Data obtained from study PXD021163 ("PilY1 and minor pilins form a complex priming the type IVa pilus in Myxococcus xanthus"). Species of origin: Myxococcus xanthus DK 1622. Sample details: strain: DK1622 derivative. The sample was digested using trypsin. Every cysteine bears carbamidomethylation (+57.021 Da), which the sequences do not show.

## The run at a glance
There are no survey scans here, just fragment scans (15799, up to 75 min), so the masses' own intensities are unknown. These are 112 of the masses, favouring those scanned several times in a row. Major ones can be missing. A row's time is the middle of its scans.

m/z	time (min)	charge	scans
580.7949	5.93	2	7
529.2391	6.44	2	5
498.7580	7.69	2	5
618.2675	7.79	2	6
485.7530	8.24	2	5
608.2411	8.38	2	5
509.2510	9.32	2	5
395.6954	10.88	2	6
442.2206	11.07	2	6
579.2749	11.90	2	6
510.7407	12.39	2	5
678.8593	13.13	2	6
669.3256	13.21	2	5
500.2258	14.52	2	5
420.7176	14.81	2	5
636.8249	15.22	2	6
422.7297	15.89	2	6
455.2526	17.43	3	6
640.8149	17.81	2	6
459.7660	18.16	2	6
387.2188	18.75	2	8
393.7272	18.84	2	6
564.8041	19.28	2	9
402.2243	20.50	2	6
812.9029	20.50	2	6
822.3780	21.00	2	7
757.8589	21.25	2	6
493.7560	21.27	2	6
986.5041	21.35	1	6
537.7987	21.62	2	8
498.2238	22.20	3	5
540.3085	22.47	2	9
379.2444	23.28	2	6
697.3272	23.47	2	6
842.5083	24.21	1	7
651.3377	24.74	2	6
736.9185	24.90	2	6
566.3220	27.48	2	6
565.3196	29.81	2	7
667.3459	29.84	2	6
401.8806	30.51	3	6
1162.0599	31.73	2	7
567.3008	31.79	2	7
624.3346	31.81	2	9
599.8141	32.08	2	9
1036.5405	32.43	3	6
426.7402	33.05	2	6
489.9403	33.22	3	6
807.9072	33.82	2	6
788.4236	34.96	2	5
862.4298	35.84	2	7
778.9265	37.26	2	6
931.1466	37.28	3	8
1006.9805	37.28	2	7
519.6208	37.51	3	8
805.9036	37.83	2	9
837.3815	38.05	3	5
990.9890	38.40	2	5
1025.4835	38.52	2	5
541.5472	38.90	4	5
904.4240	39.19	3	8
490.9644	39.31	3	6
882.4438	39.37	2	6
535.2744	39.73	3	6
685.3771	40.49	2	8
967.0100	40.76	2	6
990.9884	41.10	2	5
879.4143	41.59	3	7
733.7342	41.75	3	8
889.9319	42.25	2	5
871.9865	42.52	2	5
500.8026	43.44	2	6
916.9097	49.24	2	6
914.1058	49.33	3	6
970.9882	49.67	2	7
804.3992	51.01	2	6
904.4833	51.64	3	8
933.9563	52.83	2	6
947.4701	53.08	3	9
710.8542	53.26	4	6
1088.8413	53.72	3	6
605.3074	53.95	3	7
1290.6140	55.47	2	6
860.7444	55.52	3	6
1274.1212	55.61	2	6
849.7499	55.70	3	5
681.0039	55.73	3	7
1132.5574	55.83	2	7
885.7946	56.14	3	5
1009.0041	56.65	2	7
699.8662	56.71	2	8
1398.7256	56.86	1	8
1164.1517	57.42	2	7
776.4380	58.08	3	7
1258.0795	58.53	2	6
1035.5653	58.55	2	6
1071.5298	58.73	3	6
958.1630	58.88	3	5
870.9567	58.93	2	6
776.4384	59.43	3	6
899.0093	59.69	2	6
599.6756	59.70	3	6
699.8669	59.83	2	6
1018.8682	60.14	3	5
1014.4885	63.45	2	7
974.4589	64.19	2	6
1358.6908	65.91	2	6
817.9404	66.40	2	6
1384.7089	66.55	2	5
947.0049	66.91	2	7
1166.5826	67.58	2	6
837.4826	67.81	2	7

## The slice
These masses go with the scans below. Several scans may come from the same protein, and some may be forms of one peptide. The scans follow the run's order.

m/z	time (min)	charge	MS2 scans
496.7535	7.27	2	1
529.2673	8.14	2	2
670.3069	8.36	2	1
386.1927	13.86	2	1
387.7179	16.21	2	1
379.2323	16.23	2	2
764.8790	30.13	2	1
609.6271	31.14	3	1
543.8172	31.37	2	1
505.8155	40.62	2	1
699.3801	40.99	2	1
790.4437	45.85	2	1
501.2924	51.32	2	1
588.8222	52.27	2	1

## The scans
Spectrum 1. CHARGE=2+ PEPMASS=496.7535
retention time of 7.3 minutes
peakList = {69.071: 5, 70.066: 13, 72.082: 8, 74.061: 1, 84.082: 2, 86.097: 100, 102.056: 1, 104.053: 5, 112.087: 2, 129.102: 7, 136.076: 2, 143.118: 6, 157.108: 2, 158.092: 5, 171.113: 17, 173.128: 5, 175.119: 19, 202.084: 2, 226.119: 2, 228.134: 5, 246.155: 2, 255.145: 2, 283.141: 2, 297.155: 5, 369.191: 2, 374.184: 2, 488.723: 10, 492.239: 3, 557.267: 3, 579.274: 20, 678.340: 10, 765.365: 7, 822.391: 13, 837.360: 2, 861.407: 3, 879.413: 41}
Ranked matches: {"IGGSVSTSER": "99%"}
From: Lipoprotein (MXAN_3690, Q1D646)
Ions assigned:
m/z 72.08: imm V
m/z 74.06: imm T
m/z 86.10: imm L/I
m/z 102.06: imm E
m/z 112.09: imm R-NH3
m/z 143.12: a2
m/z 157.11: y1-H2O
m/z 158.09: y1-NH3
m/z 171.11: b2
m/z 175.12: y1
m/z 228.13: b3
m/z 297.16: b4-H2O
m/z 374.18: y7-H2O^2
m/z 492.24: y4
m/z 579.27: y5
m/z 678.34: y6
m/z 765.37: y7
m/z 822.39: y8
m/z 861.41: y9-H2O
m/z 879.41: y9

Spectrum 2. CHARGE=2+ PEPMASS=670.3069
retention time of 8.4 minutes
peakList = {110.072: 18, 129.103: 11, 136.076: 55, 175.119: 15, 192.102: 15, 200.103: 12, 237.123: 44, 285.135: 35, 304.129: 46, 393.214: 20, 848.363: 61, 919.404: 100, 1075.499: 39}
Ranked matches: {"YTGVAGCQQEAR": "90%"}
From: 5`-nucleotidase family protein (MXAN_5325, Q1D1J8)
Ions assigned:
m/z 136.08: imm Y
m/z 175.12: y1
m/z 237.12: a2
m/z 304.13: b3-H2O
m/z 848.36: y7
m/z 919.40: y8
m/z 1075.50: y10

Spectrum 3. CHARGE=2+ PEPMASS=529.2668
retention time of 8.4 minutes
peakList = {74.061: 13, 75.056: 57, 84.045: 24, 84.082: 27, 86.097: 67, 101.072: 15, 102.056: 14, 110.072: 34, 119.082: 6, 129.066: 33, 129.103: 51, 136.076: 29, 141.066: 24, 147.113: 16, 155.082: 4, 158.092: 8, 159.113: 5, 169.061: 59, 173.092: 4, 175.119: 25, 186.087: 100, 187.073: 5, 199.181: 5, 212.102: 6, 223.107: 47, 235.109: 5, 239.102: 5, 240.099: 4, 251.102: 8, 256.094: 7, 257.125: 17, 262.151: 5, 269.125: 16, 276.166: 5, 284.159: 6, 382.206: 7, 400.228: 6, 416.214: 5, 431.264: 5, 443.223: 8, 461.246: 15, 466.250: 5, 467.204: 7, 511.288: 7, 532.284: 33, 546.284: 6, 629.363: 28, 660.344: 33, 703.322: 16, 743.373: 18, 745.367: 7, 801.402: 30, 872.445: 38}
Ranked matches: {"GQAGDTPGNLK": "99%"}
From: Peptidase M1 membrane alanine aminopeptidase domain-containing protein (MXAN_3159, Q1D7L1)
Ions assigned:
m/z 74.06: imm T
m/z 84.05: imm Q-NH3
m/z 84.08: imm K-NH3
m/z 86.10: imm L/I
m/z 101.07: imm Q
m/z 129.10: y1-H2O
m/z 147.11: y1
m/z 158.09: a2
m/z 169.06: b2-NH3
m/z 186.09: b2
m/z 240.10: b3-NH3
m/z 257.13: b3
m/z 269.13: internal-PGN
m/z 382.21: internal-PGNL
m/z 431.26: y4
m/z 511.29: y5-NH3
m/z 629.36: y6
m/z 801.40: y8
m/z 872.45: y9

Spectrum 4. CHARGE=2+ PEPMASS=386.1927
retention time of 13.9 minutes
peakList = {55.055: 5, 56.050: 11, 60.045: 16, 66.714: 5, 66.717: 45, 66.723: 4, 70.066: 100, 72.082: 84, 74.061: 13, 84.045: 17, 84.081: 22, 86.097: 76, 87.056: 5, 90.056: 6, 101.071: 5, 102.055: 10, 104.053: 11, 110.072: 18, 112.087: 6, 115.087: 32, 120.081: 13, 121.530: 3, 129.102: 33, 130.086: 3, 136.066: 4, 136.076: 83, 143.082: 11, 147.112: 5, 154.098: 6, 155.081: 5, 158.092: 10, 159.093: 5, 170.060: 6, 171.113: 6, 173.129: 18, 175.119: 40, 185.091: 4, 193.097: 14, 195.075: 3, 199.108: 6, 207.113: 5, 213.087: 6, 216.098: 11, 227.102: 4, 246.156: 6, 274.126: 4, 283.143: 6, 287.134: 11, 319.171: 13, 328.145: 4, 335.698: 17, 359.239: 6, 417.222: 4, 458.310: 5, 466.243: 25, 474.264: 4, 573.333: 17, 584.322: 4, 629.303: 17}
Ranked matches: {"AAYFSGR": "95%"}
From: Phosphoglucomutase (pgm, Q1D2S8)
Ions assigned:
m/z 60.05: imm S
m/z 112.09: imm R-NH3
m/z 115.09: a2
m/z 120.08: imm F
m/z 136.08: imm Y
m/z 143.08: b2
m/z 158.09: y1-NH3
m/z 175.12: y1
m/z 319.17: y3
m/z 466.24: y4
m/z 629.30: y5

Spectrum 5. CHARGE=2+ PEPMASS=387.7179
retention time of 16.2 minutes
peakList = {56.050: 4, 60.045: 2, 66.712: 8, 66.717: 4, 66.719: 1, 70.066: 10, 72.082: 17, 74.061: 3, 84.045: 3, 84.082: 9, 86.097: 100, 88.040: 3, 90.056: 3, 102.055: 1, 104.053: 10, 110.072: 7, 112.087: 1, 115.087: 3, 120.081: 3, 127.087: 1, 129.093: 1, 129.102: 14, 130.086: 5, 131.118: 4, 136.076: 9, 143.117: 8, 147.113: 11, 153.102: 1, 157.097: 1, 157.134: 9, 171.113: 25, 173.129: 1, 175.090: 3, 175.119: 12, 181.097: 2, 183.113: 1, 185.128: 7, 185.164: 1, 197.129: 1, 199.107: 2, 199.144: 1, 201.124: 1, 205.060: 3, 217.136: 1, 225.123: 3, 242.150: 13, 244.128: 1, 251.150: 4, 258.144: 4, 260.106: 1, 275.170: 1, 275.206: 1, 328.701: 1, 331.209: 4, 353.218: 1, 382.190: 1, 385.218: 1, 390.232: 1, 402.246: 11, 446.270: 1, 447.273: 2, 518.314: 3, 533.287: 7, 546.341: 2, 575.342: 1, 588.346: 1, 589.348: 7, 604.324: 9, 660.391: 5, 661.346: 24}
Ranked matches: {"LGAMAGVR": "99%"}
From: Vegetative protein (MXAN_7355, Q1CVW0)
Ions assigned:
m/z 72.08: imm V
m/z 86.10: imm L/I
m/z 104.05: imm M
m/z 112.09: imm R-NH3
m/z 129.10: internal-GV-CO
m/z 143.12: a2
m/z 153.10: b2-H2O
m/z 157.10: internal-GV
m/z 171.11: b2
m/z 175.12: y1
m/z 242.15: b3
m/z 260.11: internal-GAM
m/z 331.21: y3
m/z 385.22: y4-NH3
m/z 402.25: y4
m/z 533.29: y5
m/z 604.32: y6
m/z 661.35: y7

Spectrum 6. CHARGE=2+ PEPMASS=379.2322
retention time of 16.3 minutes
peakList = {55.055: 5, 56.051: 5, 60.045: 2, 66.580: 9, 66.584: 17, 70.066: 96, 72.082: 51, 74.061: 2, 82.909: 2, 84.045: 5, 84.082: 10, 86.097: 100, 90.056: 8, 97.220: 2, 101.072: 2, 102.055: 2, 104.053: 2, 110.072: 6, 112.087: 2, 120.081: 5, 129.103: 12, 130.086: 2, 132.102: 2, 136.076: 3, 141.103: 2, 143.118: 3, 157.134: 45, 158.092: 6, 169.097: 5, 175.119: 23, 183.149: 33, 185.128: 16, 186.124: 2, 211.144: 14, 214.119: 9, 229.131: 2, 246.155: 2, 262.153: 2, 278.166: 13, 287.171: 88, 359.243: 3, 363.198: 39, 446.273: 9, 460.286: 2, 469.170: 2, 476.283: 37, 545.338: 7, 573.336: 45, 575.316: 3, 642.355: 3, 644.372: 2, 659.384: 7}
Ranked matches: {"LAPLTSR": "99%"}
From: Vegetative protein (MXAN_7355, Q1CVW0)
Ions assigned:
m/z 60.05: imm S
m/z 70.07: imm P
m/z 74.06: imm T
m/z 86.10: imm L/I
m/z 112.09: imm R-NH3
m/z 141.10: internal-AP-CO
m/z 157.13: a2
m/z 158.09: y1-NH3
m/z 169.10: internal-AP
m/z 175.12: y1
m/z 183.15: internal-PL-CO
m/z 185.13: b2
m/z 211.14: internal-PL
m/z 262.15: y2
m/z 278.17: y5-H2O^2
m/z 287.17: y5^2
m/z 363.20: y3
m/z 476.28: y4
m/z 573.34: y5
m/z 644.37: y6

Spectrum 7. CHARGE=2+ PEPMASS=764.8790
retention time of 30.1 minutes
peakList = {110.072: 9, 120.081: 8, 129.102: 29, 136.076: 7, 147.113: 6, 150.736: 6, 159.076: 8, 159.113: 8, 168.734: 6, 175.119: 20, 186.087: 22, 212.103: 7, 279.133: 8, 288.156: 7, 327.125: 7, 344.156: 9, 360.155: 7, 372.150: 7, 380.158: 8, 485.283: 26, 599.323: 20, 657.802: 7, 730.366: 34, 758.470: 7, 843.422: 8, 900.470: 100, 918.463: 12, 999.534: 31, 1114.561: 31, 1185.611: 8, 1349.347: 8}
Ranked matches: {"ASANADVGLMNPGGVR": "99%"}
From: 5`-nucleotidase family protein (MXAN_5325, Q1D1J8)
Ions assigned:
m/z 159.08: b2
m/z 175.12: y1
m/z 186.09: internal-AN
m/z 212.10: b3-H2O
m/z 327.13: b4-NH3
m/z 344.16: b4
m/z 372.15: internal-ANAD
m/z 485.28: y5
m/z 599.32: y6
m/z 730.37: y7
m/z 900.47: y9
m/z 999.53: y10
m/z 1114.56: y11
m/z 1185.61: y12

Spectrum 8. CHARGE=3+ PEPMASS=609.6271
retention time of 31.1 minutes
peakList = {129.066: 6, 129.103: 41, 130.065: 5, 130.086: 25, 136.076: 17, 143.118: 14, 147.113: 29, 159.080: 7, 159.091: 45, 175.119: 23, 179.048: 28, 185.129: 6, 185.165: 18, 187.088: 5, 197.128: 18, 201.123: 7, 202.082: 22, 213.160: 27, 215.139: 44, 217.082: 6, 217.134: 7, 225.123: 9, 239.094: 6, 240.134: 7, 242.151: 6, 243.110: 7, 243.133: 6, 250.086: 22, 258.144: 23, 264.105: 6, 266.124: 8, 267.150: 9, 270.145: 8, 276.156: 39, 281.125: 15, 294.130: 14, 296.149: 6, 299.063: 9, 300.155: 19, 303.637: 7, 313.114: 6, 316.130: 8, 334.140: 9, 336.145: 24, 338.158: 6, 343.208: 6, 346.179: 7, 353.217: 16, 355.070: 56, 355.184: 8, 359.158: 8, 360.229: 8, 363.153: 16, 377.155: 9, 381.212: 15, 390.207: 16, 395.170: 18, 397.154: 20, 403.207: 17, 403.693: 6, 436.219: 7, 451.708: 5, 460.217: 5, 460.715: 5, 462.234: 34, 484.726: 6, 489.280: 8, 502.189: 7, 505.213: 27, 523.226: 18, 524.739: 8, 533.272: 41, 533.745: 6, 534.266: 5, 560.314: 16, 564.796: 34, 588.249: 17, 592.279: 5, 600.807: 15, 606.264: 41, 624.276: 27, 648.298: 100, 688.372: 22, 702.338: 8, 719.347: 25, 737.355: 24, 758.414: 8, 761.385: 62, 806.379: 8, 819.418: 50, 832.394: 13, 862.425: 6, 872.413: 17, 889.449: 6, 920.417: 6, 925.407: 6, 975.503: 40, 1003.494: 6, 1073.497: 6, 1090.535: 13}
Ranked matches: {"EQHQTLSNQLDAWEK": "99%"}
From: Peptidase M1 membrane alanine aminopeptidase domain-containing protein (MXAN_3159, Q1D7L1)
Ions assigned:
m/z 129.10: y1-H2O
m/z 130.09: y1-NH3
m/z 147.11: y1
m/z 159.09: imm W
m/z 197.13: internal-TL-H2O
m/z 201.12: internal-LS
m/z 202.08: internal-SN
m/z 215.14: internal-TL
m/z 242.15: internal-QL
m/z 243.11: internal-NQ
m/z 258.14: y2-H2O
m/z 266.12: internal-QH
m/z 276.16: y2
m/z 300.16: internal-LDA
m/z 303.64: b5-H2O^2
m/z 316.13: internal-WE
m/z 377.16: b3-H2O
m/z 395.17: b3
m/z 403.69: b7-H2O^2
m/z 436.22: y7-H2O^2
m/z 460.72: b8-H2O^2
m/z 462.23: y3
m/z 505.21: b4-H2O
m/z 523.23: b4
m/z 524.74: b9-H2O^2
m/z 533.27: y4
m/z 533.75: b9^2
m/z 606.26: b5-H2O
m/z 624.28: b5
m/z 648.30: y5
m/z 719.35: b6-H2O
m/z 737.36: b6
m/z 761.39: y6
m/z 806.38: b7-H2O
m/z 872.41: y7-NH3
m/z 889.45: y7
m/z 920.42: b8-H2O
m/z 1003.49: y8
m/z 1073.50: y9-NH3

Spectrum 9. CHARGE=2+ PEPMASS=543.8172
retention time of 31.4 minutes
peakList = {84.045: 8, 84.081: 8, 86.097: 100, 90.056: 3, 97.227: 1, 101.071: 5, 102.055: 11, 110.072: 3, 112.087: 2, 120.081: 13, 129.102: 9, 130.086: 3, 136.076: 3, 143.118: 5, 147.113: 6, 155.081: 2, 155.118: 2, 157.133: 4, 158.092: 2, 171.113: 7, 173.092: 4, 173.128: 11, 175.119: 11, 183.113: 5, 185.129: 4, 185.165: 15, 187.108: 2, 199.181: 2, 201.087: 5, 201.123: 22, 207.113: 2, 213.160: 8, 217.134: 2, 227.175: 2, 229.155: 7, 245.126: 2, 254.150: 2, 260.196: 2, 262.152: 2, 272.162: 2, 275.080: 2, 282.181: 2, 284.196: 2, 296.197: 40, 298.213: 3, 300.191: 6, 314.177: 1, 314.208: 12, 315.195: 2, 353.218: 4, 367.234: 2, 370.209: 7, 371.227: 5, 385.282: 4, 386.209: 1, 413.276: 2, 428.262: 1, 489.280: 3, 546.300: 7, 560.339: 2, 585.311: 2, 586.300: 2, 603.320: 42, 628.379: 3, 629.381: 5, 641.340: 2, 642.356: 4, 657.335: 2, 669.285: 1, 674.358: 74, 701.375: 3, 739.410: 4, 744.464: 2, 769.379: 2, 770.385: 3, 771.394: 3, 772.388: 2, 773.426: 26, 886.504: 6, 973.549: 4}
Ranked matches: {"LSLVAGGGGLSR": "99%"}
From: HPr kinase/phosphorylase (hprK, Q1CY36)
Ions assigned:
m/z 86.10: imm L/I
m/z 112.09: imm R-NH3
m/z 143.12: internal-VA-CO
m/z 158.09: y1-NH3
m/z 171.11: internal-VA
m/z 173.13: a2
m/z 175.12: y1
m/z 183.11: b2-H2O
m/z 185.17: internal-LV-CO
m/z 201.12: b2
m/z 213.16: internal-LV
m/z 245.13: y2-NH3
m/z 262.15: y2
m/z 282.18: internal-SLV-H2O
m/z 284.20: internal-LVA
m/z 296.20: b3-H2O
m/z 300.19: internal-SLV
m/z 314.21: b3
m/z 371.23: internal-SLVA
m/z 385.28: a4
m/z 413.28: b4
m/z 489.28: y5
m/z 546.30: y6
m/z 585.31: y7-H2O
m/z 586.30: y7-NH3
m/z 603.32: y7
m/z 657.34: y8-NH3
m/z 674.36: y8
m/z 773.43: y9
m/z 886.50: y10
m/z 973.55: y11

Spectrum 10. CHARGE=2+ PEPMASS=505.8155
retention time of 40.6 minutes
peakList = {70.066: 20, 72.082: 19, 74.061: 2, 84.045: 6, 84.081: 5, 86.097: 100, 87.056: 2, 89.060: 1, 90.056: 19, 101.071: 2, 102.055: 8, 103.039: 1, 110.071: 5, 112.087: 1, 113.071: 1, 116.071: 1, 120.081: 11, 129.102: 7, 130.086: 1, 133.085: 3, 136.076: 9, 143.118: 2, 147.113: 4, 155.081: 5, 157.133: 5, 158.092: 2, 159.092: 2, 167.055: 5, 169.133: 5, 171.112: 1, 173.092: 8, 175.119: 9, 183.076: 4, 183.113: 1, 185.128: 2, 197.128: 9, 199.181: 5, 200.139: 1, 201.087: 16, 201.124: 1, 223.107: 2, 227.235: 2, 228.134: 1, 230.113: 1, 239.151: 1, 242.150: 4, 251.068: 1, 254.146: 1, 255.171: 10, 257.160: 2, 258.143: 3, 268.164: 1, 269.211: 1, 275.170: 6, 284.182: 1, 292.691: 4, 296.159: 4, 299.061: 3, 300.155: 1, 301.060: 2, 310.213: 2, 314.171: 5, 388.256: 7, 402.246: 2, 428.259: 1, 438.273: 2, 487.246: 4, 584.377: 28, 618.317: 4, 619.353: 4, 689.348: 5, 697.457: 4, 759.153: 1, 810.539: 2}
Ranked matches: {"EALLPVIQK": "99%"}
From: Glycosyl transferase, group 2 family protein (MXAN_1944, Q1DAZ1)
Ions assigned:
m/z 70.07: imm P
m/z 72.08: imm V
m/z 84.05: imm E-H2O
m/z 84.08: imm K-NH3
m/z 86.10: imm L/I
m/z 101.07: imm Q
m/z 102.06: a1
m/z 129.10: y1-H2O
m/z 130.09: y1-NH3
m/z 147.11: y1
m/z 157.13: internal-AL-CO
m/z 169.13: internal-PV-CO
m/z 173.09: a2
m/z 183.08: b2-H2O
m/z 185.13: internal-AL
m/z 197.13: internal-PV
m/z 201.09: b2
m/z 242.15: internal-IQ
m/z 257.16: y2-H2O
m/z 258.14: y2-NH3
m/z 275.17: y2
m/z 284.18: y5-NH3^2
m/z 292.69: y5^2
m/z 296.16: b3-H2O
m/z 310.21: internal-LPV
m/z 314.17: b3
m/z 388.26: y3
m/z 438.27: internal-PVIQ
m/z 584.38: y5
m/z 697.46: y6
m/z 810.54: y7

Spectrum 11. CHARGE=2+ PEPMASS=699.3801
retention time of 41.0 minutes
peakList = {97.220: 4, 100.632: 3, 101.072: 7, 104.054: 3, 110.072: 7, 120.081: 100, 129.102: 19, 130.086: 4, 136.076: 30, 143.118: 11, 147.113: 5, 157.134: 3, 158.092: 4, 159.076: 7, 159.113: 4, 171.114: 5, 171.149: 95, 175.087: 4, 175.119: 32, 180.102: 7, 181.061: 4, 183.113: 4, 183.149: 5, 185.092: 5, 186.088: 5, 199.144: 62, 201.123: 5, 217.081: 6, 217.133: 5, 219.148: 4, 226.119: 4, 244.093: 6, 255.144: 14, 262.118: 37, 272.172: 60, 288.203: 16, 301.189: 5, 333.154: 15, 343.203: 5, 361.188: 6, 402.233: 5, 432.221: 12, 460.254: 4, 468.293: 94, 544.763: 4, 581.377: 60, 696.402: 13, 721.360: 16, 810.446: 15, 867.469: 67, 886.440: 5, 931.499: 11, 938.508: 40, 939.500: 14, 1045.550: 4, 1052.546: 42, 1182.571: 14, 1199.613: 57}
Ranked matches: {"VVFNAGNDIPVPR": "99%"}
From: Peptidase M1 membrane alanine aminopeptidase domain-containing protein (MXAN_3159, Q1D7L1)
Ions assigned:
m/z 120.08: imm F
m/z 158.09: y1-NH3
m/z 171.15: a2
m/z 175.12: y1
m/z 186.09: internal-NA
m/z 199.14: b2
m/z 255.14: y2-NH3
m/z 262.12: internal-FN
m/z 272.17: y2
m/z 333.15: internal-FNA
m/z 361.19: internal-VFN
m/z 432.22: internal-VFNA
m/z 460.25: b4
m/z 468.29: y4
m/z 581.38: y5
m/z 696.40: y6
m/z 810.45: y7
m/z 867.47: y8
m/z 938.51: y9
m/z 1052.55: y10
m/z 1199.61: y11

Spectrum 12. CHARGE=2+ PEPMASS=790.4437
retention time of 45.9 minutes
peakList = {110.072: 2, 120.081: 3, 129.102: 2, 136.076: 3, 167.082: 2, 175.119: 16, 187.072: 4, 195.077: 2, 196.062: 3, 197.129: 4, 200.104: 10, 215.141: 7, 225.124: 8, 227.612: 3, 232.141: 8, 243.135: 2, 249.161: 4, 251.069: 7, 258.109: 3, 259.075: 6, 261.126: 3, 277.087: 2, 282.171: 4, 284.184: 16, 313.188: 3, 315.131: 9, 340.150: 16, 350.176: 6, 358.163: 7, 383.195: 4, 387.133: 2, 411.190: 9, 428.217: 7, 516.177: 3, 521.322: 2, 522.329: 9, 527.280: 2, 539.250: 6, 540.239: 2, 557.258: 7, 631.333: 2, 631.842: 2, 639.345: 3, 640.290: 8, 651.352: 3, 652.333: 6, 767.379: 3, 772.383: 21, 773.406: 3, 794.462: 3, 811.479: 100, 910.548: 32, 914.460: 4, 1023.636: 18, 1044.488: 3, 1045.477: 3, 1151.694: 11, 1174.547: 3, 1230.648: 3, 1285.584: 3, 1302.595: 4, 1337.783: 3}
Ranked matches: {"ELDAQLVPLQQAVR": "99%"}
From: Vegetative protein (MXAN_7355, Q1CVW0)
Ions assigned:
m/z 175.12: y1
m/z 187.07: internal-DA
m/z 197.13: internal-VP
m/z 200.10: internal-AQ
m/z 215.14: a2
m/z 225.12: b2-H2O
m/z 243.14: b2
m/z 313.19: internal-AQL
m/z 315.13: internal-DAQ
m/z 340.15: b3-H2O
m/z 358.16: b3
m/z 411.19: b4-H2O
m/z 428.22: internal-LDAQ
m/z 539.25: b5-H2O
m/z 557.26: b5
m/z 652.33: b6-H2O
m/z 794.46: y7-NH3
m/z 811.48: y7
m/z 910.55: y8
m/z 1023.64: y9
m/z 1151.69: y10

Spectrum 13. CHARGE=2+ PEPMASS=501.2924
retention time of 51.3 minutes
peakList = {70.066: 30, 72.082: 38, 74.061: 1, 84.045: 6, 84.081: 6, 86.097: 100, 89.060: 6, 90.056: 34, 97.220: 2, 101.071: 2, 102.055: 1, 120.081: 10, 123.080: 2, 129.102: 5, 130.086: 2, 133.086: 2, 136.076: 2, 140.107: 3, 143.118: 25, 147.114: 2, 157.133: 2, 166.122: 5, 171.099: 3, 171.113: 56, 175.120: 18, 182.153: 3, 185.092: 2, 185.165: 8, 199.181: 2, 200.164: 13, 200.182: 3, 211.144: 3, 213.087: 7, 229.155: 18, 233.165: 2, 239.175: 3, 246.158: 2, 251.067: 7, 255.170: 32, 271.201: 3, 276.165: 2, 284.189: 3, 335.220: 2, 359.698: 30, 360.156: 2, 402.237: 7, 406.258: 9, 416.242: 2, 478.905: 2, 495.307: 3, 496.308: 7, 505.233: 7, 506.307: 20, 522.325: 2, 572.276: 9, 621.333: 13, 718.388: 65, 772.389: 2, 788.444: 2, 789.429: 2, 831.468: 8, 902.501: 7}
Ranked matches: {"VALPDFLAR": "99%"}
From: 5`-nucleotidase family protein (MXAN_5325, Q1D1J8)
Ions assigned:
m/z 70.07: imm P
m/z 72.08: imm V
m/z 86.10: imm L/I
m/z 120.08: imm F
m/z 143.12: a2
m/z 171.11: b2
m/z 175.12: y1
m/z 185.09: internal-PD-CO
m/z 211.14: internal-LP
m/z 213.09: internal-PD
m/z 246.16: y2
m/z 359.70: y6^2
m/z 360.16: internal-PDF
m/z 416.24: y7^2
m/z 506.31: y4
m/z 621.33: y5
m/z 718.39: y6
m/z 831.47: y7
m/z 902.50: y8

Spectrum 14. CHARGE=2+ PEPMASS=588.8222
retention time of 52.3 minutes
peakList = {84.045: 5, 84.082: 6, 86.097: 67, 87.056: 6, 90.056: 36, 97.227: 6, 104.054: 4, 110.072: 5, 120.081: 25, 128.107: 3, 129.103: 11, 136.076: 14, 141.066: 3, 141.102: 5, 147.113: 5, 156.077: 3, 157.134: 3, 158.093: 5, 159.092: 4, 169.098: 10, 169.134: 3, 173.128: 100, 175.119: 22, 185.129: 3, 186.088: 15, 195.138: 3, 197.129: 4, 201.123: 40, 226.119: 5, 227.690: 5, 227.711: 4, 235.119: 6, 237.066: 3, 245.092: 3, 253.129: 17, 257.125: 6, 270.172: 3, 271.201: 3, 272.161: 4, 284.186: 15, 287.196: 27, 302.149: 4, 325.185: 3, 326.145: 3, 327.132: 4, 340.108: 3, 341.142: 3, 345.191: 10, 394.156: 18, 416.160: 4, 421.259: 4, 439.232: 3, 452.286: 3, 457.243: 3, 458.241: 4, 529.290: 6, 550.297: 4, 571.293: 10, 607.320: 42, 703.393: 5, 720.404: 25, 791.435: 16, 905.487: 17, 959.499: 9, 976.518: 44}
Ranked matches: {"SIANALGEVFR": "99%"}
From: Vegetative protein (MXAN_7355, Q1CVW0)
Ions assigned:
m/z 84.05: imm E-H2O
m/z 86.10: imm L/I
m/z 87.06: imm N
m/z 120.08: imm F
m/z 157.13: internal-IA-CO
m/z 158.09: y1-NH3
m/z 173.13: a2
m/z 175.12: y1
m/z 185.13: internal-IA
m/z 186.09: internal-AN
m/z 201.12: b2
m/z 257.13: internal-ANA
m/z 272.16: b3
m/z 421.26: y3
m/z 439.23: b5-H2O
m/z 457.24: b5
m/z 550.30: y4
m/z 607.32: y5
m/z 720.40: y6
m/z 791.44: y7
m/z 905.49: y8
m/z 959.50: y9-NH3
m/z 976.52: y9

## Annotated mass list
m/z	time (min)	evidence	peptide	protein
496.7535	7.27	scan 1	IGGSVSTSER	Lipoprotein (Q1D646)
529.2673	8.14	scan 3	GQAGDTPGNLK	Peptidase M1 membrane alanine aminopeptidase domain-containing protein (Q1D7L1)
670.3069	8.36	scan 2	YTGVAGCQQEAR	5`-nucleotidase family protein (Q1D1J8)
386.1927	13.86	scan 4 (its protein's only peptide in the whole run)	AAYFSGR	pgm (rests on one peptide)
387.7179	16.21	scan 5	LGAMAGVR	Vegetative protein (Q1CVW0)
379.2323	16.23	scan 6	LAPLTSR	Vegetative protein (Q1CVW0)
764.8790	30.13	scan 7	ASANADVGLMNPGGVR	5`-nucleotidase family protein (Q1D1J8)
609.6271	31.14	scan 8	EQHQTLSNQLDAWEK	Peptidase M1 membrane alanine aminopeptidase domain-containing protein (Q1D7L1)
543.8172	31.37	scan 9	LSLVAGGGGLSR	hprK
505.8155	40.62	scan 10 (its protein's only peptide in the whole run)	EALLPVIQK	Glycosyl transferase, group 2 family protein (Q1DAZ1) (rests on one peptide)
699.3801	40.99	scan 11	VVFNAGNDIPVPR	Peptidase M1 membrane alanine aminopeptidase domain-containing protein (Q1D7L1)
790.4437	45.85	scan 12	ELDAQLVPLQQAVR	Vegetative protein (Q1CVW0)
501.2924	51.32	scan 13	VALPDFLAR	5`-nucleotidase family protein (Q1D1J8)
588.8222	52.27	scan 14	SIANALGEVFR	Vegetative protein (Q1CVW0)

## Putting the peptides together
- Scans 2, 7 and 13: 3 peptides of 5`-nucleotidase family protein (MXAN_5325, Q1D1J8). These scans cover residues 421-436, 524-532 and 584-595 of its 595 residues.
- Scans 3, 8 and 11: 3 peptides of Peptidase M1 membrane alanine aminopeptidase domain-containing protein (MXAN_3159, Q1D7L1). These scans cover residues 499-509 and 892-919 of its 1103 residues.
- Scans 5, 6, 12 and 14: 4 peptides of Vegetative protein (MXAN_7355, Q1CVW0). These scans cover residues 2-12, 14-27 and 46-60 of its 264 residues.